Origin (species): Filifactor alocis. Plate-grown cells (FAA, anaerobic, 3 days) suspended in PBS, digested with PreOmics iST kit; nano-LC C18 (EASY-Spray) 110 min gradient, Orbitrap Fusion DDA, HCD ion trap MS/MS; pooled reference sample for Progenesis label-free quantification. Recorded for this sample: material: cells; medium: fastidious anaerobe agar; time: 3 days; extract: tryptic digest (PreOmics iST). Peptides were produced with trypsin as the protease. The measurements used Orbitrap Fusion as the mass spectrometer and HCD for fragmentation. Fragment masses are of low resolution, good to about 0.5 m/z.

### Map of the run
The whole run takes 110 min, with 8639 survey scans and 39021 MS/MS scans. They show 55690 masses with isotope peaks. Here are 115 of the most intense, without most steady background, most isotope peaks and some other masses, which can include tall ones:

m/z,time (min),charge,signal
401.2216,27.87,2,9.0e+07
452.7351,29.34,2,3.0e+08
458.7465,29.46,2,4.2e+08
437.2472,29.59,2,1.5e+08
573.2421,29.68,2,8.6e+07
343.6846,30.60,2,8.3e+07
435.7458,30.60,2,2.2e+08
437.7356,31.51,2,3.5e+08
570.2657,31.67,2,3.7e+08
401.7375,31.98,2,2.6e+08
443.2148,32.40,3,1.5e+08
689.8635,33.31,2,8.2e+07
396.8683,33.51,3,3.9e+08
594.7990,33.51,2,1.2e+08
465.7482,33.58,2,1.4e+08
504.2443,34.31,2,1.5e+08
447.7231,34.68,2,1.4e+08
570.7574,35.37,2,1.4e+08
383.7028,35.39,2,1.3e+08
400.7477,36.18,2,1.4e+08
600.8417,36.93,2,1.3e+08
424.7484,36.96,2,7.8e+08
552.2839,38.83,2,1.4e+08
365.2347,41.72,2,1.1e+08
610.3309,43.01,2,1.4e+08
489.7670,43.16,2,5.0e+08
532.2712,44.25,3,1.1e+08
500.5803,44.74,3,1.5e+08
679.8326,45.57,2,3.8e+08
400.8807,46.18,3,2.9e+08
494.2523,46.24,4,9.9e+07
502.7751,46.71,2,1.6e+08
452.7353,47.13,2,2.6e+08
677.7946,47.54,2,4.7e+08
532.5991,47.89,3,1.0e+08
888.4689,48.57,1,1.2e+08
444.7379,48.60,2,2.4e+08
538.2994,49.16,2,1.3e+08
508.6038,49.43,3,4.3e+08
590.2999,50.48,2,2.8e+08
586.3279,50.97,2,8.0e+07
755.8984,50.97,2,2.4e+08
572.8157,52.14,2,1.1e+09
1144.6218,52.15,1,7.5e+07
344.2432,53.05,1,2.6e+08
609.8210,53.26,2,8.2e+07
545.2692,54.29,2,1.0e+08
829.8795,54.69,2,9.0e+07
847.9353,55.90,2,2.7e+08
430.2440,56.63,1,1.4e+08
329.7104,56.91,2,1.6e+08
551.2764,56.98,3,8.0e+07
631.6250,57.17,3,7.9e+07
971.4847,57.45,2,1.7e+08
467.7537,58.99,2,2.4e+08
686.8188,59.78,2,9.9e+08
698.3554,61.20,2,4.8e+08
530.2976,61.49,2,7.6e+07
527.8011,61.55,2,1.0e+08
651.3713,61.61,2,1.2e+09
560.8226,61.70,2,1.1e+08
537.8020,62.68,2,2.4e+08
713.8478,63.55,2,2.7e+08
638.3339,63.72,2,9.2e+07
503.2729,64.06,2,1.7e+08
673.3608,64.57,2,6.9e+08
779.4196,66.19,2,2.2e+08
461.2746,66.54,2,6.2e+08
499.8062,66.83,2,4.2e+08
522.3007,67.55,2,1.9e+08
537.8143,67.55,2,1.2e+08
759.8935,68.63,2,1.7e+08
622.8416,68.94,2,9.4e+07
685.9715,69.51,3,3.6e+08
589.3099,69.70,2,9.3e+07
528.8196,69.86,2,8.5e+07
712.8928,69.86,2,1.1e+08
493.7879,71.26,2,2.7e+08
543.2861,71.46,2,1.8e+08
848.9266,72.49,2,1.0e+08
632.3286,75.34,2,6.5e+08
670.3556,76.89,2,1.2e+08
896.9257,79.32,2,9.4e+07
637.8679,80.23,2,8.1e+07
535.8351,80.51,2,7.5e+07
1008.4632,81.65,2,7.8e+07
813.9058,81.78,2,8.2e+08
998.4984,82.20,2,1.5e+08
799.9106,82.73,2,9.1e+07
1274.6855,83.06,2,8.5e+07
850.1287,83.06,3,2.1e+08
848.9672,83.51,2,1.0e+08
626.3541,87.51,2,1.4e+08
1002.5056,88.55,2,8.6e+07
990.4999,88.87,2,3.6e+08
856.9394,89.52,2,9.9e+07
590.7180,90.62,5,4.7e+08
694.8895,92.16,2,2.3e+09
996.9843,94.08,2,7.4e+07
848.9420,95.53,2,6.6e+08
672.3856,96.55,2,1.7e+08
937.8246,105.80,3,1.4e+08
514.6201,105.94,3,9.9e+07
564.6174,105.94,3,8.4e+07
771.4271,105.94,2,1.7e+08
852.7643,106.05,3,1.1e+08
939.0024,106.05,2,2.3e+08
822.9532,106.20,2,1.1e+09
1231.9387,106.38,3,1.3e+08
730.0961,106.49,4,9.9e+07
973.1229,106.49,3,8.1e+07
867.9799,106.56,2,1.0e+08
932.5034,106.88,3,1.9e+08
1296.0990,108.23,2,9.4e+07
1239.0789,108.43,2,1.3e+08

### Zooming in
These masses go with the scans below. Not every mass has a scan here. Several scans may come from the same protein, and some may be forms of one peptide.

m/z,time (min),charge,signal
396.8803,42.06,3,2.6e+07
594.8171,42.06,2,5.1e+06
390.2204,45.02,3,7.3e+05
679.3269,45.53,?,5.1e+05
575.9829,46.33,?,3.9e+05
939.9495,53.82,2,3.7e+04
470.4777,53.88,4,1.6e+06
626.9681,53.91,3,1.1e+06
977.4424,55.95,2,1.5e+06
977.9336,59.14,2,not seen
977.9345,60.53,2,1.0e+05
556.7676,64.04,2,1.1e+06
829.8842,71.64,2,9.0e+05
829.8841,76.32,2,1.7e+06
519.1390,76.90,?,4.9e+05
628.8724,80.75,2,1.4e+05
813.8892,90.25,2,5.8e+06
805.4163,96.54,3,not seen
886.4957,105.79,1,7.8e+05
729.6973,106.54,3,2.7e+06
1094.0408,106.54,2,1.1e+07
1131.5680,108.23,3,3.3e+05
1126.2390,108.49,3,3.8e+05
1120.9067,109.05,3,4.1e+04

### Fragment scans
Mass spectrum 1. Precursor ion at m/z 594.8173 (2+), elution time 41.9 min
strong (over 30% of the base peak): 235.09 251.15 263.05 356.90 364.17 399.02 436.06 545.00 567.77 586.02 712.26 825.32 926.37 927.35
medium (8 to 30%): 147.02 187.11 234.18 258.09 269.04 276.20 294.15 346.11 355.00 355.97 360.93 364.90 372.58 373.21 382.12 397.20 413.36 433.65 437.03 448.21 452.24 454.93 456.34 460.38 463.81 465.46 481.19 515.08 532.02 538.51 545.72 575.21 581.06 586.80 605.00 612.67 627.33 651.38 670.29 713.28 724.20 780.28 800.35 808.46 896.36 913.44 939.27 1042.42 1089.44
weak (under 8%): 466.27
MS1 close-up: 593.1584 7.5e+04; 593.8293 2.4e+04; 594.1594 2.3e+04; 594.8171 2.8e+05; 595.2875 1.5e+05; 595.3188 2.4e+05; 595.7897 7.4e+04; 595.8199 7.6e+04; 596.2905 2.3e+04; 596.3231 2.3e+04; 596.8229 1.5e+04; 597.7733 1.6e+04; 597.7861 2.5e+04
Fragment assignments:
m/z 147.02: y1
m/z 235.09: a2
m/z 258.09: y2-H2O
m/z 263.05: b2
m/z 276.20: y2
m/z 346.11: b3-H2O
m/z 356.90: y6++
m/z 364.17: b3
m/z 413.36: y7++
m/z 463.81: y8++
m/z 575.21: y5
m/z 586.02: p-H2O++
m/z 712.26: y6
m/z 713.28: y6 13C
m/z 800.35: b7
m/z 825.32: y7
m/z 913.44: b8
m/z 926.37: y8
m/z 927.35: y8 13C
m/z 1042.42: b9
m/z 1089.44: y9
Candidate peptides:
- VYTLHDAIEK	high, 99%
Protein: Glutaconate CoA-transferase subunit A (gctA, D6GTN1)

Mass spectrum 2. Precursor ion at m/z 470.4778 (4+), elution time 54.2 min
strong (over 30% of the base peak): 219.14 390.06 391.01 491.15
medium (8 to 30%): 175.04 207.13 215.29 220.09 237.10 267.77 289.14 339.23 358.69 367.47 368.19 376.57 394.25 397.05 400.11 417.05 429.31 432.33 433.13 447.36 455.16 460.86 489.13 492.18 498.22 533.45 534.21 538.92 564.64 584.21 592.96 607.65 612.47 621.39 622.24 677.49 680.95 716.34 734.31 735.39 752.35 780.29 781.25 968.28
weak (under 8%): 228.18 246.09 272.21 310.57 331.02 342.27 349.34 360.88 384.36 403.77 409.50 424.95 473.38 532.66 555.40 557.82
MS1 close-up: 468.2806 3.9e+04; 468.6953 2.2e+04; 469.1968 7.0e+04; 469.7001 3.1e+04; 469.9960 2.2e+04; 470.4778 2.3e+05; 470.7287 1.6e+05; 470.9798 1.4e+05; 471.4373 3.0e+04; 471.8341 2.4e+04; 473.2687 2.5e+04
Fragment assignments:
m/z 175.04: y1
m/z 219.14: a2
m/z 246.09: y4++
m/z 289.14: y2
m/z 390.06: y3
m/z 447.36: b8++
m/z 491.15: y4
m/z 492.18: y4 13C
m/z 555.40: b10-H2O++
m/z 592.96: b11++
m/z 621.39: b12++
m/z 734.31: y7-H2O
m/z 752.35: y7
m/z 780.29: b7
m/z 781.25: b7 13C
Candidate peptides:
- FVHSGDHISFGGFTTNR	high, 99%
Protein: Glutaconate CoA-transferase subunit A (gctA, D6GTN1)

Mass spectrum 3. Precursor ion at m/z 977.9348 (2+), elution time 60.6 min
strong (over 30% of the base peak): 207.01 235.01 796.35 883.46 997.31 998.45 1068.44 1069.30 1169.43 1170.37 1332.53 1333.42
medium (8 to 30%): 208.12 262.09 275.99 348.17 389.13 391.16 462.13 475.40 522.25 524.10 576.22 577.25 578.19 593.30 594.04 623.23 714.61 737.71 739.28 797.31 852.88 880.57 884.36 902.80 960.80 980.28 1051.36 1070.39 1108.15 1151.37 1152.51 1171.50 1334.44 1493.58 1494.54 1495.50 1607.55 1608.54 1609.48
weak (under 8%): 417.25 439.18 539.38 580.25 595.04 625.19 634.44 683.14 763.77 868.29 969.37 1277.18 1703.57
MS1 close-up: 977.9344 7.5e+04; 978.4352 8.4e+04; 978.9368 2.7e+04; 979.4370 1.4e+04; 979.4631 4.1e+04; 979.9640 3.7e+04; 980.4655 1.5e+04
Fragment assignments:
m/z 207.01: a2
m/z 235.01: b2
m/z 262.09: y2
m/z 348.17: b3
m/z 462.13: b4
m/z 576.22: y5
m/z 739.28: y6
m/z 796.35: y7
m/z 797.31: y7 13C
m/z 868.29: b7-H2O
m/z 883.46: y8
m/z 884.36: y8 13C
m/z 980.28: y9-H2O
m/z 1051.36: y10-H2O
m/z 1152.51: y11-H2O
m/z 1333.42: y12
m/z 1334.44: y12 13C
m/z 1493.58: y13
m/z 1494.54: y13 13C
m/z 1607.55: y14
m/z 1608.54: y14 13C
m/z 1703.57: y15-NH3
Candidate peptides:
- AYINC[+57.0215]YTAN[+0.9840]SGYTNVSR	low, 50%
- AYIN[+0.9840]C[+57.0215]YTANSGYTNVSR	low, 40%
Positional isomers that this scan does not fully resolve.
Protein: Glutaconate CoA-transferase subunit A (gctA, D6GTN1)

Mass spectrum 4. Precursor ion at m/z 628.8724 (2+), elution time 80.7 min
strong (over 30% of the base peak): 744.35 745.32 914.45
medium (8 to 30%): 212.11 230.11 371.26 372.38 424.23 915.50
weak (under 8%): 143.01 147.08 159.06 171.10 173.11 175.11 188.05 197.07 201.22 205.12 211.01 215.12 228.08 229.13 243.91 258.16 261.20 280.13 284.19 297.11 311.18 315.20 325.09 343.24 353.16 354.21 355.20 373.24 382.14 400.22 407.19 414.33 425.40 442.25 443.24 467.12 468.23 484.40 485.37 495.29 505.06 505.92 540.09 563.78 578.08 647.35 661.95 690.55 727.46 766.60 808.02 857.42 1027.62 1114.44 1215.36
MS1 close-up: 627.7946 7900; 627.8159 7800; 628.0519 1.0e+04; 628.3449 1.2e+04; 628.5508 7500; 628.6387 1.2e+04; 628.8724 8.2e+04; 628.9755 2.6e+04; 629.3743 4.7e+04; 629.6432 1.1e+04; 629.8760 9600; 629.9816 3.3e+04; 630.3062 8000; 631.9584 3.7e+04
Fragment assignments:
m/z 143.01: b2
m/z 175.11: y1
m/z 212.11: b3-H2O
m/z 230.11: b3
m/z 315.20: a4
m/z 325.09: b4-H2O
m/z 343.24: b4
m/z 353.16: y3-H2O
m/z 371.26: y3
m/z 382.14: b5-H2O
m/z 400.22: b5
m/z 484.40: y4
m/z 495.29: b6-H2O
m/z 647.35: y5
m/z 727.46: y6-NH3
m/z 744.35: y6
m/z 745.32: y6 13C
m/z 857.42: y7
m/z 914.45: y8
m/z 915.50: y8 13C
m/z 1027.62: y9
Candidate peptides:
- AASLGLPYLPVR	high, 99%
Protein: Glutaconate CoA-transferase subunit A (gctA, D6GTN1)

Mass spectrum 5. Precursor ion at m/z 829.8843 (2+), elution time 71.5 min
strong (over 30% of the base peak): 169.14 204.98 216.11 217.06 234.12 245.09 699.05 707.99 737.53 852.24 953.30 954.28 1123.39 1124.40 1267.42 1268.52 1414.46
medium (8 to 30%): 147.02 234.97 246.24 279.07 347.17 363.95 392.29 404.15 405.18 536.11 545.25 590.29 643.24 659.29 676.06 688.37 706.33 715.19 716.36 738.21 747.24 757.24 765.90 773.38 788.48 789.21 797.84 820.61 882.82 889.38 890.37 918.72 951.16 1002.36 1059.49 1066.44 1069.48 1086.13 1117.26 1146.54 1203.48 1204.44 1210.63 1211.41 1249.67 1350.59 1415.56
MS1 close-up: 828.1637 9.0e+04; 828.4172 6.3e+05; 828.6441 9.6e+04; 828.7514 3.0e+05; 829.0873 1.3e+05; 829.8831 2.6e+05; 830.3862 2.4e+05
Fragment assignments:
m/z 147.02: y1
m/z 217.06: a2
m/z 234.12: y2
m/z 245.09: b2
m/z 347.17: y3
m/z 363.95: a3
m/z 392.29: b3
m/z 404.15: y4
m/z 536.11: b5
m/z 590.29: y5
m/z 706.33: b7
m/z 707.99: y13++
m/z 737.53: y6
m/z 773.38: y14++
m/z 789.21: b8-H2O
m/z 820.61: p-H2O++
m/z 852.24: y7
m/z 953.30: y8
m/z 954.28: y8 13C
m/z 1066.44: y9
m/z 1069.48: b10
m/z 1123.39: y10
m/z 1124.40: y10 13C
m/z 1210.63: y11
m/z 1267.42: y12
m/z 1268.52: y12 13C
m/z 1414.46: y13
m/z 1415.56: y13 13C
Candidate peptides:
- LMM[+15.9949]GSGLTDM[+15.9949]WGISK	high, 99%
Protein: Glutaconate CoA-transferase subunit A (gctA, D6GTN1)

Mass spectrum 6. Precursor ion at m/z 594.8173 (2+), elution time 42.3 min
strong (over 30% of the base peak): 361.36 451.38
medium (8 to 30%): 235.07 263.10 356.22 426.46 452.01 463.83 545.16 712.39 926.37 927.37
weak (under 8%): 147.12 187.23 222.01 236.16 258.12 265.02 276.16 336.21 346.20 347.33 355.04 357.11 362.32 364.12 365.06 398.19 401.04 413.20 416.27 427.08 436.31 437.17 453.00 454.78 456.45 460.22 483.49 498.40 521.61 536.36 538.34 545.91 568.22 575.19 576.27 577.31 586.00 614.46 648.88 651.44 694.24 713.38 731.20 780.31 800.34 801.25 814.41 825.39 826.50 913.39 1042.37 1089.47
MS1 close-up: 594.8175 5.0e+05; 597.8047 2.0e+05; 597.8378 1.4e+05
The same precursor as scan 1 and at about the same time. Shared peaks include scan 1's y2, y5, y6, y7, y7++, y8, y8++ and y9.
Fragment assignments:
m/z 147.12: y1
m/z 235.07: a2
m/z 263.10: b2
m/z 276.16: y2
m/z 346.20: b3-H2O
m/z 364.12: b3
m/z 365.06: b3 13C
m/z 413.20: y7++
m/z 460.22: y4
m/z 463.83: y8++
m/z 545.16: y9++
m/z 575.19: y5
m/z 712.39: y6
m/z 713.38: y6 13C
m/z 800.34: b7
m/z 801.25: b7 13C
m/z 825.39: y7
m/z 826.50: y7 13C
m/z 913.39: b8
m/z 926.37: y8
m/z 927.37: y8 13C
m/z 1042.37: b9
m/z 1089.47: y9
Candidate peptides:
- VYTLHDAIEK	high, 99%
Protein: Glutaconate CoA-transferase subunit A (gctA, D6GTN1)

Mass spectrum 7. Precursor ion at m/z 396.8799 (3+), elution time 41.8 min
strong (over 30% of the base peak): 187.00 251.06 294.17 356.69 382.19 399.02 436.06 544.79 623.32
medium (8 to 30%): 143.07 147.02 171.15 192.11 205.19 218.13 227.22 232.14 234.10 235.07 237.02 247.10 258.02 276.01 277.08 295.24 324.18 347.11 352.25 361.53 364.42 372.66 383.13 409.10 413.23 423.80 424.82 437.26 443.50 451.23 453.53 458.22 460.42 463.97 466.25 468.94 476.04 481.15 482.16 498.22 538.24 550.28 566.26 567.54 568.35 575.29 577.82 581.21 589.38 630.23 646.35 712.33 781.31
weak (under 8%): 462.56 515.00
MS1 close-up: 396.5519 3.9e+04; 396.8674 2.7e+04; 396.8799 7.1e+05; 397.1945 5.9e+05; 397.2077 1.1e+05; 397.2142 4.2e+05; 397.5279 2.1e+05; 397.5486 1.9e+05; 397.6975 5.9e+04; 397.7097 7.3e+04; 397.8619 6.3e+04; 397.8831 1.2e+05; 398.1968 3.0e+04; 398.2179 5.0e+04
Same neutral mass as scan 1, in a different charge state and at about the same time. Recurring here: that scan's y1, y5, y6, y6++, y7++ and y8++.
Fragment assignments:
m/z 147.02: y1
m/z 235.07: a2
m/z 276.01: y2 or y7+++
m/z 356.69: y6++
m/z 413.23: y7++
m/z 460.42: y4
m/z 463.97: y8++
m/z 575.29: y5
m/z 712.33: y6
Candidate peptides:
- VYTLHDAIEK	high, 99%
Protein: Glutaconate CoA-transferase subunit A (gctA, D6GTN1)

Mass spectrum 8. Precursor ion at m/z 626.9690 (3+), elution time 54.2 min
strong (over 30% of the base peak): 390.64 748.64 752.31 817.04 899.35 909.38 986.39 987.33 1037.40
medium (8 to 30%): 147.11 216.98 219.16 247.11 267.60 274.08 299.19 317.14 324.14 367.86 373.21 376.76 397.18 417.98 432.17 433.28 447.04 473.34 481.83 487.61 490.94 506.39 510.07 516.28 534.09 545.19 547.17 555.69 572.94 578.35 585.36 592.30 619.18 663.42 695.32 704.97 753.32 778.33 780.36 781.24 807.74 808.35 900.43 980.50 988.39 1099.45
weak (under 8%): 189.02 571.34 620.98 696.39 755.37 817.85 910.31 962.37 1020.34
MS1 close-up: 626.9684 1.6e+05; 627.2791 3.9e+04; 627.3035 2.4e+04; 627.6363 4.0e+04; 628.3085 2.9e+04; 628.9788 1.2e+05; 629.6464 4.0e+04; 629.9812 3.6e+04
The same neutral mass as scan 2, at another charge and at about the same time. Shared peaks include that scan's b7, b8++ and y7.
Fragment assignments:
m/z 219.16: a2
m/z 247.11: b2
m/z 373.21: y3-NH3
m/z 376.76: y7++ or b10+++
m/z 390.64: b7++
m/z 447.04: b8++
m/z 481.83: b9-H2O++
m/z 490.94: b9++
m/z 545.19: y15+++
m/z 619.18: y11++
m/z 695.32: y6
m/z 696.39: y6 13C
m/z 704.97: y13++
m/z 748.64: y14++
m/z 752.31: y7
m/z 753.32: y7 13C
m/z 780.36: b7
m/z 781.24: b7 13C
m/z 817.04: y15++
m/z 899.35: y8
m/z 900.43: y8 13C
m/z 962.37: b9-H2O
m/z 980.50: b9
m/z 986.39: y9
m/z 987.33: y9 13C
m/z 1099.45: y10
Candidate peptides:
- FVHSGDHISFGGFTTNR	high, 99%
Protein: Glutaconate CoA-transferase subunit A (gctA, D6GTN1)

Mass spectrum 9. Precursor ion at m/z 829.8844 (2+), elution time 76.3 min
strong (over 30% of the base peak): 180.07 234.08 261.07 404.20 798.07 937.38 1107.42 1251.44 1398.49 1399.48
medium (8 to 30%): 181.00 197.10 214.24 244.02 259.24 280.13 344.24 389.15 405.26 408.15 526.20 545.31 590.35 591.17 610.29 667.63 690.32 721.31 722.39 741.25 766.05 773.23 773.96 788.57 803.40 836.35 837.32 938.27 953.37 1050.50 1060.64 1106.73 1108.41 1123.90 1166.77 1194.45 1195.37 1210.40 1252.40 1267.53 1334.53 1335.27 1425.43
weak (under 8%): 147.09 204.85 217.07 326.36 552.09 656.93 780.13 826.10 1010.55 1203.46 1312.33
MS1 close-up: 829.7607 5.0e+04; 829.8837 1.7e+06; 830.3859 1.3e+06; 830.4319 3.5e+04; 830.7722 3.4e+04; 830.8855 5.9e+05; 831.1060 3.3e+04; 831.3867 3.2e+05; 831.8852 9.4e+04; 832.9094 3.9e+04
The same precursor as scan 5, but 5 min later. A modification may sit on another residue here, which would move the fragments between the two sites. Recurring here: that scan's y1, y2, y4, y5 and y14++.
Fragment assignments:
m/z 147.09: y1
m/z 217.07: y2-NH3
m/z 234.08: y2
m/z 244.02: b2-NH3
m/z 261.07: b2
m/z 404.20: y4
m/z 405.26: y4 13C
m/z 408.15: b3
m/z 526.20: y9++
m/z 552.09: b5
m/z 590.35: y5
m/z 721.31: y6
m/z 773.23: y14++
m/z 836.35: y7
m/z 937.38: y8
m/z 1050.50: y9
m/z 1107.42: y10
m/z 1108.41: y10 13C
m/z 1194.45: y11
m/z 1251.44: y12
m/z 1252.40: y12 13C
m/z 1312.33: b12
m/z 1398.49: y13
m/z 1399.48: y13 13C
m/z 1425.43: b13
Candidate peptides:
- LM[+15.9949]M[+15.9949]GSGLTDMWGISK	high, 99%
Protein: Glutaconate CoA-transferase subunit A (gctA, D6GTN1)

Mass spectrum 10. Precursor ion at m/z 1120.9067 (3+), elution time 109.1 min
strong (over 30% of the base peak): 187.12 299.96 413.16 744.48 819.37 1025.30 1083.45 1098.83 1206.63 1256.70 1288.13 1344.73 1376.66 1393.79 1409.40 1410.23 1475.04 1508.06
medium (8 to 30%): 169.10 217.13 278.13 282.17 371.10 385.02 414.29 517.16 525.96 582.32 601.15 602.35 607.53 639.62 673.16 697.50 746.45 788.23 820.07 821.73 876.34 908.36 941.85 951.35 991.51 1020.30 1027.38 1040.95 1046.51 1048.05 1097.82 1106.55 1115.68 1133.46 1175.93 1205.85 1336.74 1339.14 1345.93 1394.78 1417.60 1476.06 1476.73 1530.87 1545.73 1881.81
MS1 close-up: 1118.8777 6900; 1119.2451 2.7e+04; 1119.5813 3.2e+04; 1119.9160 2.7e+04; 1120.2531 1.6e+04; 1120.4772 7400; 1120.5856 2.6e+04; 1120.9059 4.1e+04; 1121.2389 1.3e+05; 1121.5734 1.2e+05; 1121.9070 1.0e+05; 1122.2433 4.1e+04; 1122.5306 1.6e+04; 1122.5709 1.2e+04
Relative to scan 4, the neutral mass is about 2103.97 Da heavier. Shared peaks include scan 4's y3, y6 and y9.
Fragment assignments:
m/z 169.10: b2-H2O
m/z 187.12: b2
m/z 282.17: b3-H2O
m/z 299.96: b3
m/z 371.10: y3
m/z 413.16: b4
m/z 673.16: b6
m/z 697.50: y13++
m/z 744.48: y6
m/z 788.23: b7
m/z 819.37: y15++
m/z 876.34: y16++
m/z 941.85: y17++
m/z 951.35: b8
m/z 991.51: y18++
m/z 1020.30: b9-H2O
m/z 1027.38: y9
m/z 1040.95: y19++
m/z 1205.85: y22++
m/z 1256.70: y12
m/z 1344.73: y24++
m/z 1393.79: y13
m/z 1394.78: y13 13C
m/z 1409.40: y25++
m/z 1475.04: y26++
m/z 1881.81: y17
Candidate peptides:
- GEILMEDYSQDVVMLMLHAASLGLPYLPVR	high, 99%
Protein: Glutaconate CoA-transferase subunit A (gctA, D6GTN1)

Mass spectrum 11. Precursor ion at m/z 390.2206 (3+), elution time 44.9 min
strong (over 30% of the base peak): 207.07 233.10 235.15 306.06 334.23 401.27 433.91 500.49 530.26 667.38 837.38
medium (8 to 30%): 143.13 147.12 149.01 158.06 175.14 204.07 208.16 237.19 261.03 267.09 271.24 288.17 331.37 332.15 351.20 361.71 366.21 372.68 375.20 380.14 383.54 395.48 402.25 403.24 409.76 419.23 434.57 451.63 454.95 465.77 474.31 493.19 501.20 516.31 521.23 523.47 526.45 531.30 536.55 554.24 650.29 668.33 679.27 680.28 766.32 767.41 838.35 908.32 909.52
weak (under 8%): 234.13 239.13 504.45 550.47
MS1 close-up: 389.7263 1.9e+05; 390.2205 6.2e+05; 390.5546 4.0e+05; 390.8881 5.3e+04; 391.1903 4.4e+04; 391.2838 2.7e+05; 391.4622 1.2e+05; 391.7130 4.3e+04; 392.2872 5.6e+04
Fragment assignments:
m/z 158.06: y1-NH3
m/z 175.14: y1
m/z 233.10: a2
m/z 261.03: b2
m/z 288.17: y2
m/z 332.15: b3
m/z 334.23: y5++
m/z 401.27: y3
m/z 402.25: y3 13C
m/z 403.24: b4
m/z 419.23: y7++
m/z 454.95: y8++
m/z 530.26: y4
m/z 531.30: y4 13C
m/z 536.55: y9++
m/z 667.38: y5
m/z 668.33: y5 13C
m/z 837.38: y7
m/z 838.35: y7 13C
Candidate peptides:
- PYAAVHEILR	high, 99%
Protein: Glutaconate CoA-transferase subunit A (gctA, D6GTN1)

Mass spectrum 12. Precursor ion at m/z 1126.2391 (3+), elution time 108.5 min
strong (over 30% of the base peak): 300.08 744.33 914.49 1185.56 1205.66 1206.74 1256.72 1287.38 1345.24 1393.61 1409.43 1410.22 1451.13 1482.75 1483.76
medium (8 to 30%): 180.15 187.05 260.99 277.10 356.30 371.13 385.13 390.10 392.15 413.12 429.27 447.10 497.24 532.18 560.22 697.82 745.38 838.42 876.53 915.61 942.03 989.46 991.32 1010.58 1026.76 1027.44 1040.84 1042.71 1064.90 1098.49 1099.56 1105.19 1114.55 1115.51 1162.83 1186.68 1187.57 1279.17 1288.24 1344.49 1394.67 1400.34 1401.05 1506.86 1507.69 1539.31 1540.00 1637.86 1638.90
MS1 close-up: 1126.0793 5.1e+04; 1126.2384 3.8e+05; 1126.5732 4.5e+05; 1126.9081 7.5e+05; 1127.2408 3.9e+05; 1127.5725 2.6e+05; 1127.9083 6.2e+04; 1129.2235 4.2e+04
Relative to scan 10, this peptide measures about 16.00 Da heavier. Recurring here: scan 10's y9, y12, y13, y18++, y19++, y22++, y24++ and y25++. Shifted by that mass, divided by the ion's charge: that scan's y26++ to 1482.75.
Fragment assignments:
m/z 187.05: b2
m/z 300.08: b3
m/z 371.13: y3
m/z 385.13: a4
m/z 413.12: b4
m/z 429.27: y7++
m/z 532.18: a5
m/z 560.22: b5
m/z 744.33: y6
m/z 745.38: y6 13C
m/z 914.49: y8
m/z 915.61: y8 13C
m/z 991.32: y18++
m/z 1010.58: y9-NH3
m/z 1026.76: y27+++
m/z 1027.44: y9
m/z 1040.84: y19++
m/z 1098.49: y20++
m/z 1114.55: y10
m/z 1115.51: y10 13C
m/z 1185.56: y11
m/z 1186.68: y11 13C
m/z 1205.66: y22++
m/z 1256.72: y12
m/z 1287.38: y23++
m/z 1344.49: y24++
m/z 1393.61: y13
m/z 1394.67: y13 13C
m/z 1400.34: y25-H2O++
m/z 1409.43: y25++
m/z 1482.75: y26++
m/z 1506.86: y14
m/z 1507.69: y14 13C
m/z 1539.31: y27++
m/z 1637.86: y15
Candidate peptides:
- GEILM[+15.9949]EDYSQDVVMLMLHAASLGLPYLPVR	high, 99%
Protein: Glutaconate CoA-transferase subunit A (gctA, D6GTN1)

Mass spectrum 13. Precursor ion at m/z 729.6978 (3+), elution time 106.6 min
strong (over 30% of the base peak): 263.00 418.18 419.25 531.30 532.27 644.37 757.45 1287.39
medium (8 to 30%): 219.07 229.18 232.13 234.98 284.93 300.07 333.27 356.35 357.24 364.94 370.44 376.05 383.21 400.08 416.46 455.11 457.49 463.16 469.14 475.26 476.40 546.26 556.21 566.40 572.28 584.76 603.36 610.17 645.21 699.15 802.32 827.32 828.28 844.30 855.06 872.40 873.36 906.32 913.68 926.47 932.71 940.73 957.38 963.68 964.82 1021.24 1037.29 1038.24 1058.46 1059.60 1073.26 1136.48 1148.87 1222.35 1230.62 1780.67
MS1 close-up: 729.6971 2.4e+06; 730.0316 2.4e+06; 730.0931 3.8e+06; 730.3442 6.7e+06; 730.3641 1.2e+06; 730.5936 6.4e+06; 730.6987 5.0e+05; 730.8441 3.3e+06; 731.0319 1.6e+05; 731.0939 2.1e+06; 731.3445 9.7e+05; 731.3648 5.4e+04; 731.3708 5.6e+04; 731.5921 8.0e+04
Fragment assignments:
m/z 232.13: y2
m/z 263.00: b2
m/z 376.05: b3
m/z 400.08: y4-H2O
m/z 418.18: y4
m/z 419.25: y4 13C
m/z 475.26: b4
m/z 476.40: b4 13C
m/z 531.30: y5
m/z 556.21: b12-H2O++
m/z 644.37: y6
m/z 645.21: y6 13C
m/z 757.45: y7
m/z 872.40: y8 or a9
m/z 906.32: y18++
m/z 957.38: b10
m/z 1058.46: y9
m/z 1230.62: y11
Candidate peptides:
- DFIVEAGPAGGDWDLLIGEGR	high, 99%
Protein: Glutaconate CoA-transferase subunit A (gctA, D6GTN1)

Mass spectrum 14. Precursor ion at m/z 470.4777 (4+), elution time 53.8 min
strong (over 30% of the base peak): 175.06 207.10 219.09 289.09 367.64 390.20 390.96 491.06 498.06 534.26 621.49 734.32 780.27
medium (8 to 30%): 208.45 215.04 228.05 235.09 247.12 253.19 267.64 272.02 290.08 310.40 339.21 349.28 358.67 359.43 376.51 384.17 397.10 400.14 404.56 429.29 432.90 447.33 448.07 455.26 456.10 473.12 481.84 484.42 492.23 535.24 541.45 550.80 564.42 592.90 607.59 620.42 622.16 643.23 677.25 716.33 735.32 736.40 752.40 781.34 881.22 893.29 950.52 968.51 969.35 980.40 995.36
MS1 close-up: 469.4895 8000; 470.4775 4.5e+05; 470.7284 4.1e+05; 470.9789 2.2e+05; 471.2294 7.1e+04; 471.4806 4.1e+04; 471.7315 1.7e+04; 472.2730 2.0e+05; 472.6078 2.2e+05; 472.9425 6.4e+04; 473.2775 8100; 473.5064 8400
The same precursor as scan 2 and at about the same time. Shared peaks include that scan's b7, b8++, b11++, b12++, y1, y2, y3 and y7.
Fragment assignments:
m/z 175.06: y1
m/z 219.09: a2
m/z 247.12: b2
m/z 289.09: y2
m/z 384.17: b3
m/z 390.20: y3
m/z 447.33: b8++
m/z 481.84: b9-H2O++
m/z 491.06: y4 or b9++
m/z 564.42: b10++
m/z 592.90: b11++
m/z 621.49: b12++
m/z 643.23: b6
m/z 677.25: y6-H2O
m/z 734.32: y7-H2O
m/z 752.40: y7
m/z 780.27: b7
m/z 781.34: b7 13C
m/z 893.29: b8
m/z 969.35: y9-NH3
m/z 980.40: b9
Candidate peptides:
- FVHSGDHISFGGFTTNR	high, 99%
Protein: Glutaconate CoA-transferase subunit A (gctA, D6GTN1)

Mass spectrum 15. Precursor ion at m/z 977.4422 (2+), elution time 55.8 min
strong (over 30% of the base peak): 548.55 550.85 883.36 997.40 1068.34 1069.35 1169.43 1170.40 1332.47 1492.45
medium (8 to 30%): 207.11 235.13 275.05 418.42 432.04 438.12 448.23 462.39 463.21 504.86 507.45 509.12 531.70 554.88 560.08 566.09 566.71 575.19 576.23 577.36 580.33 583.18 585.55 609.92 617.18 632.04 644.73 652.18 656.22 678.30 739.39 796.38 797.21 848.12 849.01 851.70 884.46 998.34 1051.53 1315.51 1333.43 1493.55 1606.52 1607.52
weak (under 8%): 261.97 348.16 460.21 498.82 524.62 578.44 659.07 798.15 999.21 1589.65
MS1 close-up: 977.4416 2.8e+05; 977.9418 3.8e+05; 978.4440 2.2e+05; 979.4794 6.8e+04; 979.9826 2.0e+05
Fragment assignments:
m/z 207.11: a2
m/z 235.13: b2
m/z 261.97: y2
m/z 348.16: b3
m/z 462.39: b4
m/z 576.23: y5
m/z 585.55: y11++
m/z 739.39: y6
m/z 796.38: y7
m/z 797.21: y7 13C
m/z 883.36: y8
m/z 884.46: y8 13C
m/z 997.40: y9
m/z 998.34: y9 13C
m/z 1068.34: y10
m/z 1069.35: y10 13C
m/z 1169.43: y11
m/z 1170.40: y11 13C
m/z 1315.51: y12-NH3
m/z 1332.47: y12
m/z 1333.43: y12 13C
m/z 1492.45: y13
m/z 1493.55: y13 13C
m/z 1589.65: y14-NH3
m/z 1606.52: y14
m/z 1607.52: y14 13C
Candidate peptides:
- AYINC[+57.0215]YTANSGYTNVSR	high, 99%
Protein: Glutaconate CoA-transferase subunit A (gctA, D6GTN1)

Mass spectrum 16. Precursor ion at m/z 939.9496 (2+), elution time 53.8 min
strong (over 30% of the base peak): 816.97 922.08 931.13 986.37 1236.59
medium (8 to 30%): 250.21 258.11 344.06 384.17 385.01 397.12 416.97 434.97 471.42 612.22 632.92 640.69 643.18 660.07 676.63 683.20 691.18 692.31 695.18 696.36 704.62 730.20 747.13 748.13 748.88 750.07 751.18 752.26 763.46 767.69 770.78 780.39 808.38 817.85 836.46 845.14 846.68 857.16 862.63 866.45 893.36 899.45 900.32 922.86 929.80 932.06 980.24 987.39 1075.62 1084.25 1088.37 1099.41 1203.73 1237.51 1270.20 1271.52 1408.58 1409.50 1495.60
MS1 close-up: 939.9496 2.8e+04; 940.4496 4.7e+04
Same neutral mass as scan 8, in a different charge state and at about the same time. Recurring here: that scan's b7, b9, y6, y7, y8, y9, y10 and y15++.
Fragment assignments:
m/z 384.17: b3
m/z 643.18: b6
m/z 695.18: y6
m/z 752.26: y7
m/z 780.39: b7
m/z 816.97: y15++
m/z 866.45: y16++
m/z 893.36: b8
m/z 899.45: y8
m/z 900.32: y8 13C
m/z 931.13: p-H2O++
m/z 980.24: b9
m/z 986.37: y9
m/z 987.39: y9 13C
m/z 1099.41: y10
m/z 1236.59: y11
m/z 1237.51: y11 13C
m/z 1408.58: y13
m/z 1409.50: y13 13C
m/z 1495.60: y14
Candidate peptides:
- FVHSGDHISFGGFTTNR	high, 99%
Protein: Glutaconate CoA-transferase subunit A (gctA, D6GTN1)

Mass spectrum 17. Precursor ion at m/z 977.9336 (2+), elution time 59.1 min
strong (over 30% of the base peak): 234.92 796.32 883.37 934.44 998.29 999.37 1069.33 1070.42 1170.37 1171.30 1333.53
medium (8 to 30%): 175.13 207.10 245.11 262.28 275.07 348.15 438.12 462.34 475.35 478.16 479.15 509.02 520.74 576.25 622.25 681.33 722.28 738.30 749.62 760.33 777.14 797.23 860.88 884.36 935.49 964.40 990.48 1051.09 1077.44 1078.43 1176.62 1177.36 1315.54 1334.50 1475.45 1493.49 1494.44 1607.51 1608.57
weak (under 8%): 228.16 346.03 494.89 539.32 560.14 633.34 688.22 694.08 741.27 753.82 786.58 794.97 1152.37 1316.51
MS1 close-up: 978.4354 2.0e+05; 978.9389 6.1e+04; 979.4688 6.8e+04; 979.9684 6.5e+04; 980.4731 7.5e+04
Against scan 15, this peptide measures about 0.98 Da heavier. Recurring here: that scan's b2, b3, b4, y2, y5, y7 and y8.
Fragment assignments:
m/z 175.13: y1
m/z 207.10: a2
m/z 234.92: b2
m/z 245.11: y2-NH3
m/z 262.28: y2
m/z 348.15: b3
m/z 462.34: b4
m/z 475.35: y4
m/z 576.25: y5
m/z 622.25: b5
m/z 722.28: y6-NH3
m/z 738.30: y13-H2O++
m/z 796.32: y7
m/z 797.23: y7 13C
m/z 860.88: y15++
m/z 883.37: y8
m/z 884.36: y8 13C
m/z 998.29: y9
m/z 999.37: y9 13C
m/z 1069.33: y10
m/z 1070.42: y10 13C
m/z 1152.37: y11-H2O
m/z 1170.37: y11
m/z 1171.30: y11 13C
m/z 1315.54: y12-H2O
m/z 1333.53: y12
m/z 1334.50: y12 13C
m/z 1475.45: y13-H2O
m/z 1493.49: y13
m/z 1494.44: y13 13C
m/z 1607.51: y14
m/z 1608.57: y14 13C
Candidate peptides:
- AYINC[+57.0215]YTAN[+0.9840]SGYTNVSR	fairly high, 95%
Protein: Glutaconate CoA-transferase subunit A (gctA, D6GTN1)

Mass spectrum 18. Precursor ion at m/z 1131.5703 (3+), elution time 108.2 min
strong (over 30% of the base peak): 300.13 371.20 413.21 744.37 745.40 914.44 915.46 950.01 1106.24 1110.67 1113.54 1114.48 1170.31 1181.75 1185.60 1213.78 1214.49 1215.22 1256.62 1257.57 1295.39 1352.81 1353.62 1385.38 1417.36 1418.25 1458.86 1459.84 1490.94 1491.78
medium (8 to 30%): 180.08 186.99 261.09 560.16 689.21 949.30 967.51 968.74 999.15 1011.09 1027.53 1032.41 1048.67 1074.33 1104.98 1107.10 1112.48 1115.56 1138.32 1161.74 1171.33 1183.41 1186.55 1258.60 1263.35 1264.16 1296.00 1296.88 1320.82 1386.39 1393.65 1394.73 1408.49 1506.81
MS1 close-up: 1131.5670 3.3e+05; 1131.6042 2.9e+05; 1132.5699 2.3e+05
Relative to scan 12, this peptide measures about 15.99 Da heavier. Recurring here: scan 12's y6, y8, y9, y10, y11, y12, y13 and y14. Moved by the same mass, divided by the ion's charge: that scan's y18++ to 999.15, y19++ to 1048.67, y20++ to 1106.24, y22++ to 1213.78, y23++ to 1295.39.
Fragment assignments:
m/z 186.99: b2
m/z 300.13: b3
m/z 371.20: y3
m/z 413.21: b4
m/z 560.16: b5
m/z 689.21: b6
m/z 744.37: y6
m/z 745.40: y6 13C
m/z 914.44: y8
m/z 950.01: y17++
m/z 999.15: y18++
m/z 1027.53: y9
m/z 1048.67: y19++
m/z 1104.98: b19++
m/z 1106.24: y20++
m/z 1112.48: y29+++
m/z 1114.48: y10
m/z 1115.56: y10 13C
m/z 1170.31: y21++
m/z 1183.41: b21++
m/z 1185.60: y11
m/z 1186.55: y11 13C
m/z 1213.78: y22++
m/z 1256.62: y12
m/z 1257.57: y12 13C
m/z 1295.39: y23++
m/z 1352.81: y24++
m/z 1393.65: y13
m/z 1394.73: y13 13C
m/z 1417.36: y25++
m/z 1490.94: y26++
m/z 1506.81: y14
Candidate peptides:
- GEILM[+15.9949]EDYSQDVVMLM[+15.9949]LHAASLGLPYLPVR	low, 50%
- GEILM[+15.9949]EDYSQDVVM[+15.9949]LMLHAASLGLPYLPVR	low, 45%
Positional isomers that this scan does not fully resolve.
Protein: Glutaconate CoA-transferase subunit A (gctA, D6GTN1)

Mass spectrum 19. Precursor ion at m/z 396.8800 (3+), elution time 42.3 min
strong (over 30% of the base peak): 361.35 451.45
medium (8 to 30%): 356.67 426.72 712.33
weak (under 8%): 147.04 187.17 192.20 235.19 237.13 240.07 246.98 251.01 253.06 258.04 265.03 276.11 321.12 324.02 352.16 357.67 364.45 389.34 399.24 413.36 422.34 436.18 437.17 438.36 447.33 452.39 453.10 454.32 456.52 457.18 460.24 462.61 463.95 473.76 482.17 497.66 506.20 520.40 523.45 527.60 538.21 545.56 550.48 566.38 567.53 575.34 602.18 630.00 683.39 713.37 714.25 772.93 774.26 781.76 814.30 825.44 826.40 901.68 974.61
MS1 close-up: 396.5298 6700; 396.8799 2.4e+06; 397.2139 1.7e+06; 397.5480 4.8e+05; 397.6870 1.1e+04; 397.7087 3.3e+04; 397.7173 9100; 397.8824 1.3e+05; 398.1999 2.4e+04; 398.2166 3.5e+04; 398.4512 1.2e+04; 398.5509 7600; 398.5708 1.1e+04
Same precursor as scan 7 and at about the same time. The peaks in common include that scan's y1, y4, y5, y6, y6++ and y8++.
Fragment assignments:
m/z 147.04: y1
m/z 235.19: a2
m/z 258.04: y2-H2O
m/z 276.11: y2
m/z 356.67: y6++
m/z 460.24: y4
m/z 463.95: y8++
m/z 575.34: y5
m/z 712.33: y6
m/z 713.37: y6 13C
m/z 825.44: y7
m/z 826.40: y7 13C
Candidate peptides:
- VYTLHDAIEK	high, 99%
Protein: Glutaconate CoA-transferase subunit A (gctA, D6GTN1)

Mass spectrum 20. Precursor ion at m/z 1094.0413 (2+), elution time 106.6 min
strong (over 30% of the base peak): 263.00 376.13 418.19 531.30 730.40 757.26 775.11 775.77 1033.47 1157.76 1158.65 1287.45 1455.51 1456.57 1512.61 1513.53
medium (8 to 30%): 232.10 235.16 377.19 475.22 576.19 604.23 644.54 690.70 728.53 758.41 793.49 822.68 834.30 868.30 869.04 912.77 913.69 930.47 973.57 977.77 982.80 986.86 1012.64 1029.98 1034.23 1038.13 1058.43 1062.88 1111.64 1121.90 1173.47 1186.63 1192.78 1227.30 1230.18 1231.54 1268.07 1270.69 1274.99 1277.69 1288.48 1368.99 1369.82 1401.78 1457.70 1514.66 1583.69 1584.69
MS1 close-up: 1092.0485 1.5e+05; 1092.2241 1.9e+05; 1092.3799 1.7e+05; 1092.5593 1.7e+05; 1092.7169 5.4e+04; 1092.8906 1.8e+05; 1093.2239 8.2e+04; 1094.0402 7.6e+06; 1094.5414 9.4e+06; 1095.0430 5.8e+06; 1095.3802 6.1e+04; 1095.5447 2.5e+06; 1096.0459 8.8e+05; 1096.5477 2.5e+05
The same neutral mass as scan 13, in a different charge state and at about the same time. The peaks in common include that scan's b2, b3, b4, y2, y4, y5, y7 and y9.
Fragment assignments:
m/z 232.10: y2
m/z 235.16: a2
m/z 263.00: b2
m/z 376.13: b3
m/z 377.19: b3 13C
m/z 418.19: y4
m/z 475.22: b4
m/z 531.30: y5
m/z 576.19: a5
m/z 604.23: b5
m/z 644.54: y12++ or y6
m/z 728.53: y14++
m/z 757.26: y7
m/z 758.41: y7 13C
m/z 1058.43: y9
m/z 1173.47: y10
m/z 1287.45: y12
m/z 1288.48: y12 13C
m/z 1455.51: y14
m/z 1456.57: y14 13C
m/z 1512.61: y15
m/z 1513.53: y15 13C
m/z 1583.69: y16
m/z 1584.69: y16 13C
Candidate peptides:
- DFIVEAGPAGGDWDLLIGEGR	high, 99%
Protein: Glutaconate CoA-transferase subunit A (gctA, D6GTN1)

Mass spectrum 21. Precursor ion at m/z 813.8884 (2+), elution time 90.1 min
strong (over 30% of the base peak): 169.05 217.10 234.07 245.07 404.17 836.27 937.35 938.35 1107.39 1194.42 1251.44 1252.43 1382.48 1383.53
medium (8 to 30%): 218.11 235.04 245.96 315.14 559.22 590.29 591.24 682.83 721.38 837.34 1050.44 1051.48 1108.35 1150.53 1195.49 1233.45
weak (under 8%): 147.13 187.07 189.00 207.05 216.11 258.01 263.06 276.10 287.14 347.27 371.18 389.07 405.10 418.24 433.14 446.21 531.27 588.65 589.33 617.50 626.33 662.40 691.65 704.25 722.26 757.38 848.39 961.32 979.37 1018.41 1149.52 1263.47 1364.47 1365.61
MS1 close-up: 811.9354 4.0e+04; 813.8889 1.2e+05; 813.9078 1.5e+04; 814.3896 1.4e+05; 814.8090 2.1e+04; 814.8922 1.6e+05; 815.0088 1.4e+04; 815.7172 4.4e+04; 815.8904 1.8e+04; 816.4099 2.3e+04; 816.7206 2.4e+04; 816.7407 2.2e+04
Relative to scan 5, this peptide measures about 31.99 Da lighter. The peaks in common include that scan's b2, y1, y2, y3, y4 and y5. Shifted by that mass, divided by the ion's charge: scan 5's y13 to 1382.48, y13++ to 691.65, y14++ to 757.38.
Fragment assignments:
m/z 147.13: y1
m/z 216.11: y2-H2O
m/z 217.10: a2
m/z 234.07: y2
m/z 245.07: b2
m/z 347.27: y3
m/z 404.17: y4
m/z 433.14: b4
m/z 559.22: b6-H2O
m/z 590.29: y5
m/z 591.24: y5 13C
m/z 626.33: y12++
m/z 682.83: y13-H2O++
m/z 691.65: y13++
m/z 704.25: y6-NH3
m/z 721.38: y6
m/z 722.26: y6 13C
m/z 757.38: y14++
m/z 836.27: y7
m/z 837.34: y7 13C
m/z 937.35: y8
m/z 938.35: y8 13C
m/z 1050.44: y9
m/z 1051.48: y9 13C
m/z 1107.39: y10
m/z 1108.35: y10 13C
m/z 1194.42: y11
m/z 1195.49: y11 13C
m/z 1233.45: y12-H2O
m/z 1251.44: y12
m/z 1252.43: y12 13C
m/z 1263.47: b12-NH3
m/z 1364.47: y13-H2O
m/z 1382.48: y13
m/z 1383.53: y13 13C
Candidate peptides:
- LMMGSGLTDMWGISK	high, 99%
Protein: Glutaconate CoA-transferase subunit A (gctA, D6GTN1)

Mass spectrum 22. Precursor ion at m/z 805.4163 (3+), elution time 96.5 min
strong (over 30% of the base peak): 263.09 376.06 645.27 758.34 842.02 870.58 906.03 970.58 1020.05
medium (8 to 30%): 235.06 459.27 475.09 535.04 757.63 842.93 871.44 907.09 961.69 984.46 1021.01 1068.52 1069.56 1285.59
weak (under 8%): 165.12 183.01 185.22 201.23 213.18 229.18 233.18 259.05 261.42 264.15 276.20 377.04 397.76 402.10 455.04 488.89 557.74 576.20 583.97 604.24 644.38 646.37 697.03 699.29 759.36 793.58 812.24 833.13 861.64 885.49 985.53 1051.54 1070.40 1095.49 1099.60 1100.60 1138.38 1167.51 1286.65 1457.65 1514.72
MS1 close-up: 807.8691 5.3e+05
Compared with scan 13, the neutral mass is about 227.16 Da heavier. Recurring here: that scan's b2, b3 and b4. Shifted by that mass: scan 13's y2 to 459.27 (y4 here), y4 to 645.27 (y6 here), y5 to 758.34 (y7 here), y6 to 871.44 (y8 here), y7 to 984.46 (y9 here).
Fragment assignments:
m/z 235.06: a2
m/z 263.09: b2
m/z 376.06: b3
m/z 377.04: b3 13C
m/z 402.10: y3
m/z 459.27: y4
m/z 475.09: b4
m/z 576.20: a5
m/z 604.24: b5
m/z 645.27: y6
m/z 646.37: y6 13C
m/z 757.63: y14++
m/z 758.34: y7
m/z 759.36: y7 13C
m/z 793.58: y15++
m/z 842.02: y16++
m/z 870.58: y17++
m/z 871.44: y8
m/z 885.49: b17++
m/z 906.03: y18++
m/z 961.69: y19-H2O++
m/z 970.58: y19++
m/z 984.46: y9
m/z 985.53: y9 13C
m/z 1020.05: y20++
m/z 1099.60: y10
m/z 1100.60: y10 13C
m/z 1285.59: y11
m/z 1286.65: y11 13C
m/z 1457.65: y13
m/z 1514.72: y14
Candidate peptides:
- DFIVEAGPAGGDWDLLIGEGRVK	high, 99%
Protein: Glutaconate CoA-transferase subunit A (gctA, D6GTN1)

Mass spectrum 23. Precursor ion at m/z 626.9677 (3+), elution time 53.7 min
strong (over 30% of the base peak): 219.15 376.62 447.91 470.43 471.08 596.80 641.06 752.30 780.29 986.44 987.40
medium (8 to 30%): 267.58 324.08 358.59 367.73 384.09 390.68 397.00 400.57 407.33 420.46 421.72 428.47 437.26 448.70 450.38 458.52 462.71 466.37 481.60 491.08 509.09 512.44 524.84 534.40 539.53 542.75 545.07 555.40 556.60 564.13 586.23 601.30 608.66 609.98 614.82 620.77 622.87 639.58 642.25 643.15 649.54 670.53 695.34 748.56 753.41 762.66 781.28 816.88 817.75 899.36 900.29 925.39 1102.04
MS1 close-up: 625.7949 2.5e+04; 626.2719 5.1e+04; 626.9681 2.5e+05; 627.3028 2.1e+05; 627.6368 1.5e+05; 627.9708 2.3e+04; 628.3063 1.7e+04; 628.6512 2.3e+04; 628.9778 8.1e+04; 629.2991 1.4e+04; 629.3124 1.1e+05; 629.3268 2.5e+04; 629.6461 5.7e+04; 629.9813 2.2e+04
Same neutral mass as scan 14, at another charge and at about the same time. Recurring here: that scan's b3, b7, b10++ and y7.
Fragment assignments:
m/z 219.15: a2
m/z 376.62: b10+++ or y7++
m/z 384.09: b3
m/z 390.68: b7++
m/z 450.38: y8++
m/z 470.43: y13+++
m/z 471.08: b4
m/z 491.08: y4 or b9++
m/z 555.40: b10-H2O++
m/z 564.13: b10++
m/z 695.34: y6
m/z 748.56: y14++
m/z 752.30: y7
m/z 753.41: y7 13C
m/z 780.29: b7
m/z 781.28: b7 13C
m/z 816.88: y15++
m/z 899.36: y8
m/z 986.44: y9
m/z 987.40: y9 13C
Candidate peptides:
- FVHSGDHISFGGFTTNR	high, 99%
Protein: Glutaconate CoA-transferase subunit A (gctA, D6GTN1)

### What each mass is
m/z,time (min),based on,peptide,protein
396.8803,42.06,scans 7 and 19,VYTLHDAIEK,gctA
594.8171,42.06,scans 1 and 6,VYTLHDAIEK,gctA
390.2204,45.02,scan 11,PYAAVHEILR,gctA
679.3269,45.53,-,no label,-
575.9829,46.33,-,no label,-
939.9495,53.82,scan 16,FVHSGDHISFGGFTTNR,gctA
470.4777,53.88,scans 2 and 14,FVHSGDHISFGGFTTNR,gctA
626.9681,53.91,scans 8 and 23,FVHSGDHISFGGFTTNR,gctA
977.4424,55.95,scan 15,AYINC[+57.0215]YTANSGYTNVSR,gctA
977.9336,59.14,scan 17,AYINC[+57.0215]YTAN[+0.9840]SGYTNVSR,gctA
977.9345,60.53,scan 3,AYINC[+57.0215]YTAN[+0.9840]SGYTNVSR (site uncertain),gctA
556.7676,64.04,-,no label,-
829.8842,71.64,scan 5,LMM[+15.9949]GSGLTDM[+15.9949]WGISK,gctA
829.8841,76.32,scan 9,LM[+15.9949]M[+15.9949]GSGLTDMWGISK,gctA
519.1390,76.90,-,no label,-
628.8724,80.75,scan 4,AASLGLPYLPVR,gctA
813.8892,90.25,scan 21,LMMGSGLTDMWGISK,gctA
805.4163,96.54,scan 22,DFIVEAGPAGGDWDLLIGEGRVK,gctA
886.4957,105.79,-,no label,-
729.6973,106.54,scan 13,DFIVEAGPAGGDWDLLIGEGR,gctA
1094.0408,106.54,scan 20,DFIVEAGPAGGDWDLLIGEGR,gctA
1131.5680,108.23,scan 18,GEILM[+15.9949]EDYSQDVVMLM[+15.9949]LHAASLGLPYLPVR (site uncertain),gctA
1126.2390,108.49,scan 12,GEILM[+15.9949]EDYSQDVVMLMLHAASLGLPYLPVR,gctA
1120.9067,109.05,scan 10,GEILMEDYSQDVVMLMLHAASLGLPYLPVR,gctA

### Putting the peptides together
- Scans 1, 2, 3, 4, 5, 6, 7, 8, 9, 10, 11, 12, 13, 14, 15, 16, 17, 18, 19, 20, 21, 22 and 23: 9 peptides of Glutaconate CoA-transferase subunit A (gctA, D6GTN1). These scans cover residues 4-30, 32-41, 46-85 and 94-138 of its 317 residues.